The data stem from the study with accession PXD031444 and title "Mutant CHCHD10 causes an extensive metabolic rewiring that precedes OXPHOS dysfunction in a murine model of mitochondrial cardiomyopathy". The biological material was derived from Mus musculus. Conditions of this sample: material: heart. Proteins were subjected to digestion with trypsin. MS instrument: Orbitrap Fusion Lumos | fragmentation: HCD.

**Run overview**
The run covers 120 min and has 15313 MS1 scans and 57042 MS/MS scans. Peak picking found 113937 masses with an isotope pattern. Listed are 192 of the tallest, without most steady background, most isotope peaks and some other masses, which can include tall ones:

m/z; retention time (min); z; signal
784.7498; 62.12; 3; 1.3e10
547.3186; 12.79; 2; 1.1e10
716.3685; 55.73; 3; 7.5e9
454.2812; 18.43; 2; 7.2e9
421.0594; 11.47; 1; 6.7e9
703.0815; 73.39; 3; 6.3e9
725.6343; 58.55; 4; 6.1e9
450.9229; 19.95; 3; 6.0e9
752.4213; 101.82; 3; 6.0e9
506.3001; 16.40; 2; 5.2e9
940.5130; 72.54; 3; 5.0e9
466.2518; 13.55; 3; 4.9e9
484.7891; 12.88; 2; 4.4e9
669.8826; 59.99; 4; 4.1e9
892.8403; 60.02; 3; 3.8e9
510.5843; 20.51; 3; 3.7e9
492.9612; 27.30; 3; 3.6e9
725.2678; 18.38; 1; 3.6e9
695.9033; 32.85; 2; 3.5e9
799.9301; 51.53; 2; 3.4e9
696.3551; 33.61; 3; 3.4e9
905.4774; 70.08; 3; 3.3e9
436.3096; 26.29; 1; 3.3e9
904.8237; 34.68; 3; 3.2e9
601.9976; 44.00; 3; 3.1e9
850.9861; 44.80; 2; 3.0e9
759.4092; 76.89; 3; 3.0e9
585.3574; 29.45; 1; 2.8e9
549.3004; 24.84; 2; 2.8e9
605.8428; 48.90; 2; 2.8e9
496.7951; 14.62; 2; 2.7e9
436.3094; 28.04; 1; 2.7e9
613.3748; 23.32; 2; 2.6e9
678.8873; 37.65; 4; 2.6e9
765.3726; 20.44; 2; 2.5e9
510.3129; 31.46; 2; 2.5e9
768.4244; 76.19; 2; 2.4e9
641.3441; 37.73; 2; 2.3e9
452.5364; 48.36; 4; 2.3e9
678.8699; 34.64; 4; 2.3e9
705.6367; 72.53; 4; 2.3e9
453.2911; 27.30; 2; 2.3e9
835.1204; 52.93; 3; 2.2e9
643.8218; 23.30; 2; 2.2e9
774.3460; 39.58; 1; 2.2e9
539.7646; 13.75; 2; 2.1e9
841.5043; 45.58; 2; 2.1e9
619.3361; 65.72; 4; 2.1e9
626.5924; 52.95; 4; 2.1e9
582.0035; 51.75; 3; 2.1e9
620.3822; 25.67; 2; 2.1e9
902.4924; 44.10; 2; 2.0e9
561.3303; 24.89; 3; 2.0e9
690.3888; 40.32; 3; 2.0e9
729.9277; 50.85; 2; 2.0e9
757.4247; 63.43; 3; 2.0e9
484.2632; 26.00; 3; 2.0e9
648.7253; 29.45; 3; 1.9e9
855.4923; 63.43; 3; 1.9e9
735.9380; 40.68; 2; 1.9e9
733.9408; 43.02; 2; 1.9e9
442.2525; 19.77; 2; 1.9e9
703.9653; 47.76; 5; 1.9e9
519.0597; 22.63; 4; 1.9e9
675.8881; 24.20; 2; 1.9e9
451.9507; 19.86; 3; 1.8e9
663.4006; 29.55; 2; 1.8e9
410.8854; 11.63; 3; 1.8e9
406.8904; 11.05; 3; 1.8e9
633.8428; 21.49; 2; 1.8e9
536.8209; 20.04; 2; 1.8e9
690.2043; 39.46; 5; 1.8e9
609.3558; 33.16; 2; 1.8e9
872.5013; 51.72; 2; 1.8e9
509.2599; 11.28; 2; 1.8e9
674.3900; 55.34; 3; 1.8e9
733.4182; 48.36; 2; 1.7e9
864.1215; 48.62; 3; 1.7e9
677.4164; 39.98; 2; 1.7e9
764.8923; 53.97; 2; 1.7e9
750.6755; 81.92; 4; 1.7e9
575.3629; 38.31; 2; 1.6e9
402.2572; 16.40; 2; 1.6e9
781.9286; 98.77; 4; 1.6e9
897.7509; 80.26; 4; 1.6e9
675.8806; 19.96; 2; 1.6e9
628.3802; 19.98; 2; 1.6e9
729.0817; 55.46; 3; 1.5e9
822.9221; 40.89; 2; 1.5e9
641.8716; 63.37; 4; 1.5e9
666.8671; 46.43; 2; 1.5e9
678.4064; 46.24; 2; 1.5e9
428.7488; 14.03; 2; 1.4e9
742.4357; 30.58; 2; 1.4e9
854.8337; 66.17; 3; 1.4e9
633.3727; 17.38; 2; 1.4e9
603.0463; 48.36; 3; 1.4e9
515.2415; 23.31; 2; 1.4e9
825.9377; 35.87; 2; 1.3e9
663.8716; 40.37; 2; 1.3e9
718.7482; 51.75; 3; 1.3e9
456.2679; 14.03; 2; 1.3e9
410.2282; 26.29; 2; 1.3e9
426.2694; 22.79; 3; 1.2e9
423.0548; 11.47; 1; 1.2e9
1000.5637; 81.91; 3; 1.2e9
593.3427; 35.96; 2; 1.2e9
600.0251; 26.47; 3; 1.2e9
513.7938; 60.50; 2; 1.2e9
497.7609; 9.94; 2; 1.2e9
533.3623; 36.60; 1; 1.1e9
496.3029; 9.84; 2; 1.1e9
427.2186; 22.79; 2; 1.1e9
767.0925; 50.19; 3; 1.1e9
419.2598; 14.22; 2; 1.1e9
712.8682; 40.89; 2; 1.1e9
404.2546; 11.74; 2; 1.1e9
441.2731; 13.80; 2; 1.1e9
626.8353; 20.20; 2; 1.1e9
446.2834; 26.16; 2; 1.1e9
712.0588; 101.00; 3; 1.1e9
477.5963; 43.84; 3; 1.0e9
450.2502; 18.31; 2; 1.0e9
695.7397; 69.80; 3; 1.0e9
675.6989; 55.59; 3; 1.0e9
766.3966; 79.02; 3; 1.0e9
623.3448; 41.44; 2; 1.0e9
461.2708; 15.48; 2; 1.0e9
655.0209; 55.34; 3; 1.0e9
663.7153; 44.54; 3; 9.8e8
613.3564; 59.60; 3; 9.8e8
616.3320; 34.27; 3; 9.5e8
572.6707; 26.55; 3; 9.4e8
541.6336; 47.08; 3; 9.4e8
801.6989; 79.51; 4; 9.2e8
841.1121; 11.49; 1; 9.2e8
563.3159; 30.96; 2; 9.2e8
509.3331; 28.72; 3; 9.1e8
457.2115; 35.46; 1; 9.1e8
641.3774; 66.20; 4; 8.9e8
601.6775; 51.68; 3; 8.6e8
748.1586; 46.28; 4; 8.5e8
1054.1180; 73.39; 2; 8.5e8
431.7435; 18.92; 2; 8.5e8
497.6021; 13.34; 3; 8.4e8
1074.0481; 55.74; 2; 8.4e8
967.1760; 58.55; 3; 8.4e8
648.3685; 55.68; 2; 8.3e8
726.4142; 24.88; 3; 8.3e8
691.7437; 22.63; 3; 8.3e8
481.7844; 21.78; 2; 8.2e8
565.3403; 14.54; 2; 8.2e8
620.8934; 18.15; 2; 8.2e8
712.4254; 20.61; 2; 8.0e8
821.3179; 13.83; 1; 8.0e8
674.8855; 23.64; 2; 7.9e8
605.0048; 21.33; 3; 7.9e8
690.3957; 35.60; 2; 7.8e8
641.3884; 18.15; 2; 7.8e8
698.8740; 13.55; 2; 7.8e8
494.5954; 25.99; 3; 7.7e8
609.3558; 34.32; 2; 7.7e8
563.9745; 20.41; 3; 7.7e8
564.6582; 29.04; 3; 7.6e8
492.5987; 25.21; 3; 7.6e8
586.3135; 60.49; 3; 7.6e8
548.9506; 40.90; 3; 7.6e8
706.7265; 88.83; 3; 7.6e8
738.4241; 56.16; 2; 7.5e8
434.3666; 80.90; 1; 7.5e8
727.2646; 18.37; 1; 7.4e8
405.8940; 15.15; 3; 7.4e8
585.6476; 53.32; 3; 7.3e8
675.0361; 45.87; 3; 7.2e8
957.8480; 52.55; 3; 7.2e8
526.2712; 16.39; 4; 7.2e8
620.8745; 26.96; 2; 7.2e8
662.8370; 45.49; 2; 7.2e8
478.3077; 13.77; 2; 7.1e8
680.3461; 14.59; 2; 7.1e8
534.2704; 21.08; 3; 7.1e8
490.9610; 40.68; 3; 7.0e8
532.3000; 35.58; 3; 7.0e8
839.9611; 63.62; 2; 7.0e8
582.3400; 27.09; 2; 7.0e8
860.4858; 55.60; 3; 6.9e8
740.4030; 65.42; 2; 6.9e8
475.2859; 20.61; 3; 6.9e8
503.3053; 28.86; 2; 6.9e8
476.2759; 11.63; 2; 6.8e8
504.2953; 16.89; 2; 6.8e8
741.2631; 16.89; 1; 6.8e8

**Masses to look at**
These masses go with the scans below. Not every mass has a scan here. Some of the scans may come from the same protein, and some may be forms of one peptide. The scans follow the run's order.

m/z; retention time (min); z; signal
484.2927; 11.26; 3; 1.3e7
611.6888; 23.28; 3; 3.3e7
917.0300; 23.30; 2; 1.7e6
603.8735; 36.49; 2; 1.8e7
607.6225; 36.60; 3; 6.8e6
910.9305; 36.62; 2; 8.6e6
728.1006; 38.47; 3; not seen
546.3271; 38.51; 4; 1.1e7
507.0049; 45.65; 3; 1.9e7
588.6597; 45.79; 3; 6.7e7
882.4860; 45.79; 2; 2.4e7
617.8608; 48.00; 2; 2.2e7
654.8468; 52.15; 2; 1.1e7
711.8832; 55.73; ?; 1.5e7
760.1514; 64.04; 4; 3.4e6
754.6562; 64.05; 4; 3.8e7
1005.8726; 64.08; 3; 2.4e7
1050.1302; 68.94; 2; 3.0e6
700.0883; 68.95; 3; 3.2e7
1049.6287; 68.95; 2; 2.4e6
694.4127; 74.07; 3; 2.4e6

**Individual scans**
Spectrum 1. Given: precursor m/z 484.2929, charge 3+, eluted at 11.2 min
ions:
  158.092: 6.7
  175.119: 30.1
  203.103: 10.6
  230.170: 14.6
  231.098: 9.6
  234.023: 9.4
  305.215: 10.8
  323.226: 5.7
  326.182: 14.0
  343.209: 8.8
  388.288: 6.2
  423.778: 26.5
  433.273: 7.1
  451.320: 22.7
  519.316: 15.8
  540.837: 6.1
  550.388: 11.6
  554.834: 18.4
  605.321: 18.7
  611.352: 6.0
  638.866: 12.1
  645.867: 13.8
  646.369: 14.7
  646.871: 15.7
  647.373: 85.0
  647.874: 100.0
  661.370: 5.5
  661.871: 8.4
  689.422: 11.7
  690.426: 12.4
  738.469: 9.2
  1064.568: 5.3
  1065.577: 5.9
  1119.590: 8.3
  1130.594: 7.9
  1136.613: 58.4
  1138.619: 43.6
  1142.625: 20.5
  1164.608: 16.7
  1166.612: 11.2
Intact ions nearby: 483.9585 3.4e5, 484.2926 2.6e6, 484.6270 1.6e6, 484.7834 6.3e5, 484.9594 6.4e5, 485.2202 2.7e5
Plausible peptides:
1. (tmtpro)-QGDK(tmtpro)APAR (confident, 98%)
What each peak is:
158.092,y1-NH3
175.119,y1
305.215,whole tag
326.182,y3-NH3
343.209,y3
423.778,y5++
433.273,b1
519.316,b4++
554.834,b5++
605.321,b3

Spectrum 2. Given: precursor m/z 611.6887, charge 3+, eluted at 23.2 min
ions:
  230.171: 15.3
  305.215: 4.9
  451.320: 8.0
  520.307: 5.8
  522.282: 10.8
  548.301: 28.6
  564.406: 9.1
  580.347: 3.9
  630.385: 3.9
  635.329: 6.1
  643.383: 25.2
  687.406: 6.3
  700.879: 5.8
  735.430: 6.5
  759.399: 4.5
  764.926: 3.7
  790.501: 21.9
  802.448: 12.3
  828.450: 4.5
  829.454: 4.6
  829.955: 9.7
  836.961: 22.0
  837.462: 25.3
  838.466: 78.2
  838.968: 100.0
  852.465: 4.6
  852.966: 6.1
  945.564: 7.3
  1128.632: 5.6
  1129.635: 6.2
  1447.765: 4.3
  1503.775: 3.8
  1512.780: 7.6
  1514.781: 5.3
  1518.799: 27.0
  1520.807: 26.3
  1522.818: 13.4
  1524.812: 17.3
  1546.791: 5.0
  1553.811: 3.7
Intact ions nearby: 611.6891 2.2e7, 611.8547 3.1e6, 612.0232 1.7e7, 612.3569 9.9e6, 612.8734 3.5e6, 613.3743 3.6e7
Plausible peptides:
1. (tmtpro)-GGEPNQRPELK(tmtpro) (confident, 99%)
What each peak is:
305.215,whole tag
451.320,y1
520.307,a3
522.282,b7++
548.301,b3
564.406,y2
635.329,b9++
643.383,y8++
759.399,b5
790.501,y4

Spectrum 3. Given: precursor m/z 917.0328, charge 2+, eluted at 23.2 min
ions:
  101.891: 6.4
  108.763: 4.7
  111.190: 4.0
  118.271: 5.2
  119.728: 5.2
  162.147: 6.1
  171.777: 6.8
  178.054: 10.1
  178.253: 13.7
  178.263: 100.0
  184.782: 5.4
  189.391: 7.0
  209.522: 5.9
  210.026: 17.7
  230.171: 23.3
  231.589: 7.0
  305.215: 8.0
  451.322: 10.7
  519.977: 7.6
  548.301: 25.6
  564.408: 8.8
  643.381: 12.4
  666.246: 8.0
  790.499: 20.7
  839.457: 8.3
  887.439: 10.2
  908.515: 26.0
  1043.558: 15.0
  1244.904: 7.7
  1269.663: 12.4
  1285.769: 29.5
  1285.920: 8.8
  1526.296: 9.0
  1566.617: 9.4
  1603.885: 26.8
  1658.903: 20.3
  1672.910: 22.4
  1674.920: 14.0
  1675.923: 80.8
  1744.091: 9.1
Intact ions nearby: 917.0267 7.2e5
The same neutral mass as scan 2, in a different charge state and at about the same time. Shared peaks include scan 2's b3, y1, y2, y4 and y8++.
Plausible peptides:
1. (tmtpro)-GGEPNQRPELK(tmtpro) (confident, 99%)
What each peak is:
305.215,whole tag
451.322,y1
548.301,b3
564.408,y2
643.381,y8++
790.499,y4
908.515,prec-NH3++
1043.558,b7
1269.663,b9
1285.769,y8

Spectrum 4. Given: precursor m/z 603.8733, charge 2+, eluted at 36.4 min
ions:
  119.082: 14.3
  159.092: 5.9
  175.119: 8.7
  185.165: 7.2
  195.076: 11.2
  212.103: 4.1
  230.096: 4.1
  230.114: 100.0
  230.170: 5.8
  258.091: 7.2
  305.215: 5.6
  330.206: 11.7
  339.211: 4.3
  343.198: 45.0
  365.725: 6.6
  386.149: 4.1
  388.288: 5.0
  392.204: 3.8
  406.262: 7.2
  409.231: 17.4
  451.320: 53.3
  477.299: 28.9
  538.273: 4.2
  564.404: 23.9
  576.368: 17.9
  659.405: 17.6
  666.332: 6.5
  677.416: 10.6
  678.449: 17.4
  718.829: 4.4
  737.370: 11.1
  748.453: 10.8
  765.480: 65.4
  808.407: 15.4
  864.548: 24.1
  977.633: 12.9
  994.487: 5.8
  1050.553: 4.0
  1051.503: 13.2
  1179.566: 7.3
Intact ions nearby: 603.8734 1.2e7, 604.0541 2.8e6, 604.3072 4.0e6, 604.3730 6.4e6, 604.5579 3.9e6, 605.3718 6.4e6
Plausible peptides:
1. TQLVSNLK(tmtpro) (confident, 99%)
What each peak is:
212.103,b2-H2O
230.114,b2
305.215,whole tag
343.198,b3
451.320,y1
564.404,y2
678.449,y3
748.453,y4-NH3
765.480,y4
864.548,y5
977.633,y6

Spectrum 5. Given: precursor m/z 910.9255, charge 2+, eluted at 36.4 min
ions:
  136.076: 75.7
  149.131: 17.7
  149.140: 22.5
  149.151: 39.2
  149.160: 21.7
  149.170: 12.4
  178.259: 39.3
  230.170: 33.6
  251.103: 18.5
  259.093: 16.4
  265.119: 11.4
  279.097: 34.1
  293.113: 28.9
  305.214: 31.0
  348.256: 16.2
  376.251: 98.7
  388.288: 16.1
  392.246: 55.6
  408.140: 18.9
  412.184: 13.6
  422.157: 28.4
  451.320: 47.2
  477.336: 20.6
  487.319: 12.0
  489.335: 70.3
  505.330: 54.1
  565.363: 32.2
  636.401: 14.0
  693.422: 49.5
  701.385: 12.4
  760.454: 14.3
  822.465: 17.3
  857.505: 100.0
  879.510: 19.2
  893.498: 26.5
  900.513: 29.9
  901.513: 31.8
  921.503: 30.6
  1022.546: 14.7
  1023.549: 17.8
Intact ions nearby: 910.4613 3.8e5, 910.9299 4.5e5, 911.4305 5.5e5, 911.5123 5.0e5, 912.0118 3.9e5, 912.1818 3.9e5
Plausible peptides:
1. YDYEEVEAEGANK(tmtpro) (fairly confident, 90%)
What each peak is:
136.076,imm. Y
251.103,a2
279.097,b2
305.214,whole tag
408.140,int. DYE
422.157,int. YEE
451.320,y1
565.363,y2
636.401,y3
693.422,y4
822.465,y5
893.498,y6
1022.546,y7
1023.549,y7 M+1

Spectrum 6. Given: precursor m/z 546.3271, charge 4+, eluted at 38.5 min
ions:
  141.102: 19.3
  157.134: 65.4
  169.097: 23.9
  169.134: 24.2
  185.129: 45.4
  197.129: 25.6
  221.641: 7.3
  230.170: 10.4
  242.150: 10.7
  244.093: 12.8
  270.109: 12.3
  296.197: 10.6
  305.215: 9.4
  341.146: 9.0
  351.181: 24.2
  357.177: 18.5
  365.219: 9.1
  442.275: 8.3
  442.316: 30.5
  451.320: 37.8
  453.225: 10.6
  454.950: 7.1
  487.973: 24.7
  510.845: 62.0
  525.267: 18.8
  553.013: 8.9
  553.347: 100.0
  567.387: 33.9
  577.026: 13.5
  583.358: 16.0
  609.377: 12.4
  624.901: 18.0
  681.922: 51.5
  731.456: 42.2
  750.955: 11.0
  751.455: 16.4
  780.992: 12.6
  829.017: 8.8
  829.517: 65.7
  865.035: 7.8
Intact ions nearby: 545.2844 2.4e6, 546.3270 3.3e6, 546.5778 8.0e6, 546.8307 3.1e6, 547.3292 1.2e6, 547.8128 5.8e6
Plausible peptides:
1. LAGDPAPVVNDIHK(tmtpro)K(tmtpro) (confident, 99%)
What each peak is:
141.102,int. PA-CO
157.134,a2
169.097,int. PA
169.134,int. PV-CO
185.129,b2
197.129,int. PV
242.150,b3
244.093,int. AGD
270.109,int. GDP
296.197,int. PVV
305.215,whole tag
341.146,int. AGDP
357.177,b4
365.219,int. PAPV
442.316,y2++
451.320,y1
454.950,y6+++
487.973,y7+++
510.845,y3++
525.267,b6
553.347,y9+++
567.387,y4++
577.026,y10+++
609.377,y11+++
624.901,y5++
681.922,y6++
731.456,y7++
780.992,y8++
829.517,y9++
865.035,y10++

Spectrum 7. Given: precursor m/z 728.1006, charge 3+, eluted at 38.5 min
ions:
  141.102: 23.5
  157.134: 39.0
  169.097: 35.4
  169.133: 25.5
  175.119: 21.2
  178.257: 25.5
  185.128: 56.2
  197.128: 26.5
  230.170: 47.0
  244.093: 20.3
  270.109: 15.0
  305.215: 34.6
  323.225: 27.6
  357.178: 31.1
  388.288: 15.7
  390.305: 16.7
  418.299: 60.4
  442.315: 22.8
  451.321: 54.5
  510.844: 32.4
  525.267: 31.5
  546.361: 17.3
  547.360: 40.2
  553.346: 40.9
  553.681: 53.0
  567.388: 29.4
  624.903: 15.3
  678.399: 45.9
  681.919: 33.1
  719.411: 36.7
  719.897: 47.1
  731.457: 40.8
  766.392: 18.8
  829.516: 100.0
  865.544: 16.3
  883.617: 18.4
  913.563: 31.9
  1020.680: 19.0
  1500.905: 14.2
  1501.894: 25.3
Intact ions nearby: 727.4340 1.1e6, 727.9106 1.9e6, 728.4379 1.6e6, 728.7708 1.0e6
The same neutral mass as scan 6, at another charge and at about the same time. The peaks in common include scan 6's y1, y2++, y3++, y4++, y5++, y6++, y7++ and y9++.
Plausible peptides:
1. LAGDPAPVVNDIHK(tmtpro)K(tmtpro) (confident, 99%)
What each peak is:
141.102,int. PA-CO
157.134,a2
169.097,int. PA
169.133,int. PV-CO
185.128,b2
197.128,int. PV
244.093,int. AGD
270.109,int. GDP
305.215,whole tag
357.178,b4
442.315,y2++
451.321,y1
510.844,y3++
525.267,b6
567.388,y4++
624.903,y5++
681.919,y6++
731.457,y7++
829.516,y9++
883.617,y2
913.563,y11++
1020.680,y3

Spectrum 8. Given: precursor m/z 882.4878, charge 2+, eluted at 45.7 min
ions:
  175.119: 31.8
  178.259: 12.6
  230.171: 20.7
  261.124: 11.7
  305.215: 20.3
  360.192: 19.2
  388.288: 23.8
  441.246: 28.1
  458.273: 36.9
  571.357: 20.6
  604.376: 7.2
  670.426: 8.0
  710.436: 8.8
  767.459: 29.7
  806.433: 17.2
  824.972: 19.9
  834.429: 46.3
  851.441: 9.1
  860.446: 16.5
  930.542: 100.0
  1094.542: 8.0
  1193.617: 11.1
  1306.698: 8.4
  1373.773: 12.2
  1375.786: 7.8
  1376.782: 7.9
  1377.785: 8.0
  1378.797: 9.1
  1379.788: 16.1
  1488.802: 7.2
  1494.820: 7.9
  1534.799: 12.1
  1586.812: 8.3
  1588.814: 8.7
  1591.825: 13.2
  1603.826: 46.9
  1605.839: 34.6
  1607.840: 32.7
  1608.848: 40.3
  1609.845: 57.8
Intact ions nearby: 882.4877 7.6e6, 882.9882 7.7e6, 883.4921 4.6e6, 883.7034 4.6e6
Plausible peptides:
1. DDNGK(tmtpro)PYVLPSVR (confident, 99%)
What each peak is:
175.119,y1
261.124,int. PY
305.215,whole tag
360.192,int. PYV
441.246,y4-NH3
458.273,y4
571.357,y5
604.376,int. NGK(tmtpro)
670.426,y6
710.436,y10++
767.459,y11++
806.433,a5
824.972,y12++
834.429,b5
930.542,y8
1094.542,b7
1193.617,b8
1306.698,b9

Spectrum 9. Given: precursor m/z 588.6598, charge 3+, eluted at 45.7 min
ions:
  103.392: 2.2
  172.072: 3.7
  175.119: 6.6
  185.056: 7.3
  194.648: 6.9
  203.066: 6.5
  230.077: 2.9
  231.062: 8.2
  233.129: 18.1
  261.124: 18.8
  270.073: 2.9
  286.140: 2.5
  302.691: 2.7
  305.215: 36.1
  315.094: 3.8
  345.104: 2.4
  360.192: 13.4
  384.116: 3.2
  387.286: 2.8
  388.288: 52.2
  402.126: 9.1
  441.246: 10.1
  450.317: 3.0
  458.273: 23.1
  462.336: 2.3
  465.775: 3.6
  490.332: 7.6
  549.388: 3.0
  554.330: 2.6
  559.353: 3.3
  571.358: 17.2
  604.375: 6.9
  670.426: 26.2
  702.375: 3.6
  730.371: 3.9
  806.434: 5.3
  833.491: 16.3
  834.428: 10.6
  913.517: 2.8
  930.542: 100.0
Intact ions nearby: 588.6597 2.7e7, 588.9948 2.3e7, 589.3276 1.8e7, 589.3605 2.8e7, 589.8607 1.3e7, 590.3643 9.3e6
Same neutral mass as scan 8, in a different charge state and at about the same time. Shared peaks include that scan's b5, y1, y4, y5, y6 and y8.
Plausible peptides:
1. DDNGK(tmtpro)PYVLPSVR (confident, 99%)
What each peak is:
172.072,int. NG
175.119,y1
203.066,a2
230.077,int. DN
231.062,b2
233.129,int. PY-CO
261.124,int. PY
305.215,whole tag
345.104,b3
360.192,int. PYV
384.116,b4-H2O
402.126,b4
441.246,y4-NH3
458.273,y4
462.336,int. GK(tmtpro)-CO
465.775,y8++
490.332,int. GK(tmtpro)
554.330,y5-NH3
571.358,y5
604.375,int. NGK(tmtpro)
670.426,y6
702.375,b10++
806.434,a5
833.491,y7
834.428,b5
913.517,y8-NH3
930.542,y8

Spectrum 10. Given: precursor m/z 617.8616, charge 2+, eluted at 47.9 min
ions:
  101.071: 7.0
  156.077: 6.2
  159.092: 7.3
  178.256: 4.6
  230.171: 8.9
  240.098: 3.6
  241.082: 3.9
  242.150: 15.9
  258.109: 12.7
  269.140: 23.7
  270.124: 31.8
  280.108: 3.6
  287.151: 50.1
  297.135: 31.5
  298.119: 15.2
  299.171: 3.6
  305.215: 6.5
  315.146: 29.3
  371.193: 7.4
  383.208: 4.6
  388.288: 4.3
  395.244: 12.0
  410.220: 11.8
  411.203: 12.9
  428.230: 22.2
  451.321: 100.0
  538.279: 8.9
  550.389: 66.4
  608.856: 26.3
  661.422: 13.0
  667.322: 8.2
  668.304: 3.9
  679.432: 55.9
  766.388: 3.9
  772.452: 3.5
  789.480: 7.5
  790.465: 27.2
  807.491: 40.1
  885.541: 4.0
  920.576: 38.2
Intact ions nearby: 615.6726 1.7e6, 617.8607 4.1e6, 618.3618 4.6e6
Plausible peptides:
1. QWLQEVK(tmtpro) (confident, 99%)
What each peak is:
101.071,a1
159.092,imm. W
240.098,int. QE-H2O
242.150,int. LQ
258.109,int. QE
287.151,a2
297.135,b2-H2O
298.119,b2-NH3
305.215,whole tag
315.146,b2
371.193,int. LQE
395.244,y4-H2O++
410.220,b3-H2O
411.203,b3-NH3
428.230,b3
451.321,y1
538.279,b4-H2O
550.389,y2
608.856,prec-H2O++
661.422,y3-H2O
667.322,b5-H2O
668.304,b5-NH3
679.432,y3
766.388,b6-H2O
789.480,y4-H2O
790.465,y4-NH3
807.491,y4
920.576,y5

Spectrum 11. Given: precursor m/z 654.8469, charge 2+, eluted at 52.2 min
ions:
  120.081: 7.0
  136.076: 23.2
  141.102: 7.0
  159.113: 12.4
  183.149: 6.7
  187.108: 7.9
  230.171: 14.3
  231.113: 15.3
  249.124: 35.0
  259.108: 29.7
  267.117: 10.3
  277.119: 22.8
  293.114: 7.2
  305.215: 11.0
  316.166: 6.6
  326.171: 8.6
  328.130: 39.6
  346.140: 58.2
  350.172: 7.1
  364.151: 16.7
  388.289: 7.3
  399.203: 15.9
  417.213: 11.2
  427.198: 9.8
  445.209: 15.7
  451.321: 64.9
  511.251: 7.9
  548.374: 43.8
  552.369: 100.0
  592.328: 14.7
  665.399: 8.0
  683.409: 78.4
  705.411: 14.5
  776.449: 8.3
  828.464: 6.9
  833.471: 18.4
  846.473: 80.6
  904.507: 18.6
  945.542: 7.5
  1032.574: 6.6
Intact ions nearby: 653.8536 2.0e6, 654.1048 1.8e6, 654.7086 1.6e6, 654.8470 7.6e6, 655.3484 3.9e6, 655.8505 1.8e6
Plausible peptides:
1. EFSVYMTK(tmtpro) (confident, 99%)
What each peak is:
120.081,imm. F
136.076,imm. Y
159.113,int. SV-CO
187.108,int. SV
249.124,a2
259.108,b2-H2O
277.119,b2
305.215,whole tag
346.140,b3-H2O
350.172,int. SVY
364.151,b3
445.209,b4-H2O
451.321,y1
552.369,y2
665.399,y3-H2O
683.409,y3
828.464,y4-H2O
846.473,y4
945.542,y5
1032.574,y6

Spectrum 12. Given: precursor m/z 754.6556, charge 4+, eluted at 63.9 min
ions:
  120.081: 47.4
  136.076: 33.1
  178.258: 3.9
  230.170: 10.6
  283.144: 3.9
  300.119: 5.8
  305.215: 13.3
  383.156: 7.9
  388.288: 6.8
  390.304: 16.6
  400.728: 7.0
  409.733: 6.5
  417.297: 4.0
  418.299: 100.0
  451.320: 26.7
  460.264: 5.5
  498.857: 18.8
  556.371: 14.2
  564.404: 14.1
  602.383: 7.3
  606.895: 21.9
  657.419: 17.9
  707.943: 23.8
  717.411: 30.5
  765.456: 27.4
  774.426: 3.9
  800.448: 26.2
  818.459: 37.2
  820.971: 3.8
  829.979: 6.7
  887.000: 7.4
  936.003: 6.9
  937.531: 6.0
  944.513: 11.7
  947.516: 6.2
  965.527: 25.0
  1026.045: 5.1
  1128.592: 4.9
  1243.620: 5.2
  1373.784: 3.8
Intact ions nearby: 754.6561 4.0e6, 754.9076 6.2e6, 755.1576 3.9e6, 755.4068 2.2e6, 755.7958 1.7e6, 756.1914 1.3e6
Plausible peptides:
1. (tmtpro)-IPSDTFYDNEDTTTDK(tmtpro)LK(tmtpro) (confident, 99%)
What each peak is:
120.081,imm. F
136.076,imm. Y
300.119,int. PSD
305.215,whole tag
390.304,a1
418.299,b1
451.320,y1
498.857,y3++
556.371,y4++
564.404,y2
602.383,b3
606.895,y5++
657.419,y6++
707.943,y7++
717.411,b4
765.456,y8++
800.448,b5-H2O
818.459,b5
820.971,y9-H2O++
829.979,y9++
887.000,y10++
936.003,y11-NH3++
937.531,a6
944.513,y11++
947.516,b6-H2O
965.527,b6
1026.045,y12++
1128.592,b7
1243.620,b8

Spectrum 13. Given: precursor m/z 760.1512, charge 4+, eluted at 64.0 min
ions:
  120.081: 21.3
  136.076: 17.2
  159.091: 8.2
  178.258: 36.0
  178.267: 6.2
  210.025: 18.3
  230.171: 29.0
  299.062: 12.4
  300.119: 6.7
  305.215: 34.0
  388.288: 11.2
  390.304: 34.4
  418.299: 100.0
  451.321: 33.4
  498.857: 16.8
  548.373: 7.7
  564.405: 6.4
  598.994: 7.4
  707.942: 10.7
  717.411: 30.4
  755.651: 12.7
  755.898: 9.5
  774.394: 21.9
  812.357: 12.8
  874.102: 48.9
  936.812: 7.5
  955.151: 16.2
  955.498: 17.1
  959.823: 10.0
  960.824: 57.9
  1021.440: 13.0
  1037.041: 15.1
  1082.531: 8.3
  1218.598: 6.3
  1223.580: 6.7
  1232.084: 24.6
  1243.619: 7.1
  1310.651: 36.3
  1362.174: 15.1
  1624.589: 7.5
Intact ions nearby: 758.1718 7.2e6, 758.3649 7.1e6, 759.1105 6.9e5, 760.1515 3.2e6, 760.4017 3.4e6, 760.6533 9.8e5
Compared with scan 12, this peptide measures about 21.98 Da heavier. Shared peaks include that scan's b1, b4, b8, y1, y2, y3++ and y7++. Shifted by that mass, divided by the ion's charge: that scan's y11++ to 955.498, y12++ to 1037.041.
Plausible peptides:
1. (tmtpro)-IPSDTFYDNEDTTTDK(tmtpro)LK(tmtpro) with a sodium ion in place of a proton (+21.982 Da); the site is not settled (fairly confident, 90%)
What each peak is:
120.081,imm. F
136.076,imm. Y
300.119,int. PSD
305.215,whole tag
390.304,a1
418.299,b1
451.321,y1
498.857,y3++
564.405,y2
598.994,y10+++
707.942,y7++
717.411,b4
755.651,prec-H2O++++
755.898,prec-NH3++++
774.394,y14+++
874.102,y17+++
955.498,y11++
1037.041,y12++
1218.598,y15++
1243.619,b8
1310.651,y17++

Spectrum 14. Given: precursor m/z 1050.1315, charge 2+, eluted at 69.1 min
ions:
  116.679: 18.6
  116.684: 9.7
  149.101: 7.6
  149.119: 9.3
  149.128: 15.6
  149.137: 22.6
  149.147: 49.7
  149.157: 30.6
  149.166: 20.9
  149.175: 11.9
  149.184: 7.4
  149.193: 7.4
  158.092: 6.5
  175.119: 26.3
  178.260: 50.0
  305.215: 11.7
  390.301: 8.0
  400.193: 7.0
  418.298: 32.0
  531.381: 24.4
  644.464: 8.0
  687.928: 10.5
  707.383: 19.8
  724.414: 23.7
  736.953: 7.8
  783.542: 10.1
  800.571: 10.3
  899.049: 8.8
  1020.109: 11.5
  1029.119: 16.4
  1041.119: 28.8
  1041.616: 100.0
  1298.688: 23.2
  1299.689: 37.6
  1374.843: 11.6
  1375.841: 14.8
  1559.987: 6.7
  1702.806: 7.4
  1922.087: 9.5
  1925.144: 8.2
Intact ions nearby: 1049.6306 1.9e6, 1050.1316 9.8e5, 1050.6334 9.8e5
Plausible peptides:
1. (tmtpro)-ILIRPLYSNPPLNGAR isolated at M+1 (fairly confident, 90%)
What each peak is:
158.092,y1-NH3
175.119,y1
305.215,whole tag
390.301,a1
400.193,y4-NH3
418.298,b1
531.381,b2
644.464,b3
687.928,b9++
707.383,y7-NH3
724.414,y7
783.542,b4-NH3
800.571,b4
1041.119,prec-NH3++
1041.616,prec-NH3++ M+1
1298.688,y12
1299.689,y12 M+1
1374.843,b9
1375.841,b9 M+1

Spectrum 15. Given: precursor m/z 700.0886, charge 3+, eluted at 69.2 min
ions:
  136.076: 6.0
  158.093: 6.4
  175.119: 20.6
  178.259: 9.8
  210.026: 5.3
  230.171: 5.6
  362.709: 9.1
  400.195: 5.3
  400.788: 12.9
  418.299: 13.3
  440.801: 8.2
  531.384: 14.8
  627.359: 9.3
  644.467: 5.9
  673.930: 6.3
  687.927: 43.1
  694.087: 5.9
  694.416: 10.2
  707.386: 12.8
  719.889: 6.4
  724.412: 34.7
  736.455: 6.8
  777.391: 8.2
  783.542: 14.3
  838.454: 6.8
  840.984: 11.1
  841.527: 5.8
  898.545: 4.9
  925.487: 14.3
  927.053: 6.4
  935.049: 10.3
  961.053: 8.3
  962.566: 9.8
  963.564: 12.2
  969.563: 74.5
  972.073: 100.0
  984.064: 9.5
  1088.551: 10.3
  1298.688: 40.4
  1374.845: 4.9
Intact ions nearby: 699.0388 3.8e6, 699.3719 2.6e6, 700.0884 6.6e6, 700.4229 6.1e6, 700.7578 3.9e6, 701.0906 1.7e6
Plausible peptides:
1. (tmtpro)-ILIRPLYSNPPLNGAR (confident, 99%)
What each peak is:
136.076,imm. Y
158.093,y1-NH3
175.119,y1
362.709,y7++
400.195,y4-NH3
400.788,b4++
418.299,b1
440.801,b5-NH3++
531.384,b2
627.359,y6
644.467,b3
687.927,b9++
694.087,prec-H2O+++
694.416,prec-NH3+++
707.386,y7-NH3
724.412,y7
736.455,b10++
783.542,b4-NH3
838.454,y8
840.984,y15++
841.527,b12++
898.545,b13++
925.487,y9
927.053,b14++
962.566,b15++
1088.551,y10
1298.688,y12
1374.845,b9

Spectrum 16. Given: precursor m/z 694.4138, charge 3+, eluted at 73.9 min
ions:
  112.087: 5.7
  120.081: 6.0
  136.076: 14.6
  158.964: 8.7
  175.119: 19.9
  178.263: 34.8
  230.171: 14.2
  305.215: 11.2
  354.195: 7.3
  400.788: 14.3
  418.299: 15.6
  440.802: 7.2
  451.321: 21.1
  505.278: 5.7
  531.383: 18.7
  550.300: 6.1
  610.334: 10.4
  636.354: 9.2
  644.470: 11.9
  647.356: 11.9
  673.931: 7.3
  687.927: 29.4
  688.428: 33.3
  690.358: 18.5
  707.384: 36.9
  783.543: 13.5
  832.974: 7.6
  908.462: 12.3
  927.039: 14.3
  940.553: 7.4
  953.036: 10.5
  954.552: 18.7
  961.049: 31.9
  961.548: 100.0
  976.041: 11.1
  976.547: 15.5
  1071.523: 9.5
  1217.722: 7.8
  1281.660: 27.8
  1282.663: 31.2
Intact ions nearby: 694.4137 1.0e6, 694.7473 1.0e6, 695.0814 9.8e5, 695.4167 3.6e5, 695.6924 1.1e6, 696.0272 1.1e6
Against scan 15, this peptide measures about 17.02 Da lighter. The peaks in common include scan 15's b1, b2, b3, b4++, b9++ and y1. Moved by the same mass, divided by the ion's charge: that scan's y6 to 610.334, y7 to 707.384, y7++ to 354.195, y9 to 908.462, y10 to 1071.523.
Plausible peptides:
1. (tmtpro)-ILIRPLYSNPPLN(-nh3)GAR (leaning, 70%)
What each peak is:
112.087,imm. R-NH3
136.076,imm. Y
175.119,y1
305.215,whole tag
354.195,y7++
400.788,b4++
418.299,b1
440.802,b5-NH3++
531.383,b2
610.334,y6
644.470,b3
687.927,b9++
688.428,b9++ M+1
690.358,y7-NH3
707.384,y7
783.543,b4-NH3
908.462,y9
1071.523,y10
1281.660,y12
1282.663,y12 M+1

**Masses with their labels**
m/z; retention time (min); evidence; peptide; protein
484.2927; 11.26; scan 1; (tmtpro)-QGDK(tmtpro)APAR; Dag1
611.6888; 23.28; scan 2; (tmtpro)-GGEPNQRPELK(tmtpro); Dag1
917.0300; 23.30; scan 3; (tmtpro)-GGEPNQRPELK(tmtpro); Dag1
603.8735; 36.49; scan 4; TQLVSNLK(tmtpro); Got2
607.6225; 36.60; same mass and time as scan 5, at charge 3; YDYEEVEAEGANK(tmtpro); Pgm1
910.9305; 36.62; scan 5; YDYEEVEAEGANK(tmtpro); Pgm1
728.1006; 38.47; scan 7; LAGDPAPVVNDIHK(tmtpro)K(tmtpro); Dag1
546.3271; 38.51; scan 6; LAGDPAPVVNDIHK(tmtpro)K(tmtpro); Dag1
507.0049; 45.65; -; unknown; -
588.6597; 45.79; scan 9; DDNGK(tmtpro)PYVLPSVR; Got2
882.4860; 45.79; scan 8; DDNGK(tmtpro)PYVLPSVR; Got2
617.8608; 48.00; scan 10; QWLQEVK(tmtpro); Got2
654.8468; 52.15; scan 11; EFSVYMTK(tmtpro); Got2
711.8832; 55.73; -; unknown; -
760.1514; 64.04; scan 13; (tmtpro)-IPSDTFYDNEDTTTDK(tmtpro)LK(tmtpro), carrying a sodium ion in place of a proton (+21.982 Da) at an undetermined site; Dag1
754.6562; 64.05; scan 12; (tmtpro)-IPSDTFYDNEDTTTDK(tmtpro)LK(tmtpro); Dag1
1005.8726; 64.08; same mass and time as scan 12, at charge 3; (tmtpro)-IPSDTFYDNEDTTTDK(tmtpro)LK(tmtpro); Dag1
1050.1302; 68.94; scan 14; (tmtpro)-ILIRPLYSNPPLNGAR isolated at M+1; Got2
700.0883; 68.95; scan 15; (tmtpro)-ILIRPLYSNPPLNGAR; Got2
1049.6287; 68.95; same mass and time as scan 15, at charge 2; (tmtpro)-ILIRPLYSNPPLNGAR; Got2
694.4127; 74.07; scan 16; (tmtpro)-ILIRPLYSNPPLN(-nh3)GAR (uncertain); Got2, if the peptide is right

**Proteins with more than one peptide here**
- Scans 1, 2, 3, 6, 7, 12 and 13: 4 peptides of Dystroglycan 1 (Dag1, Q62165). These scans cover residues 488-498, 516-533, 598-605 and 610-624 of its 893 residues.
- Scans 4, 8, 9, 10, 11, 14 and 15: 5 peptides of Aspartate aminotransferase, mitochondrial (Got2, P05202). These scans cover residues 69-81, 310-325, 339-345, 356-363 and 397-404 of its 430 residues. Scan 16 may belong here too.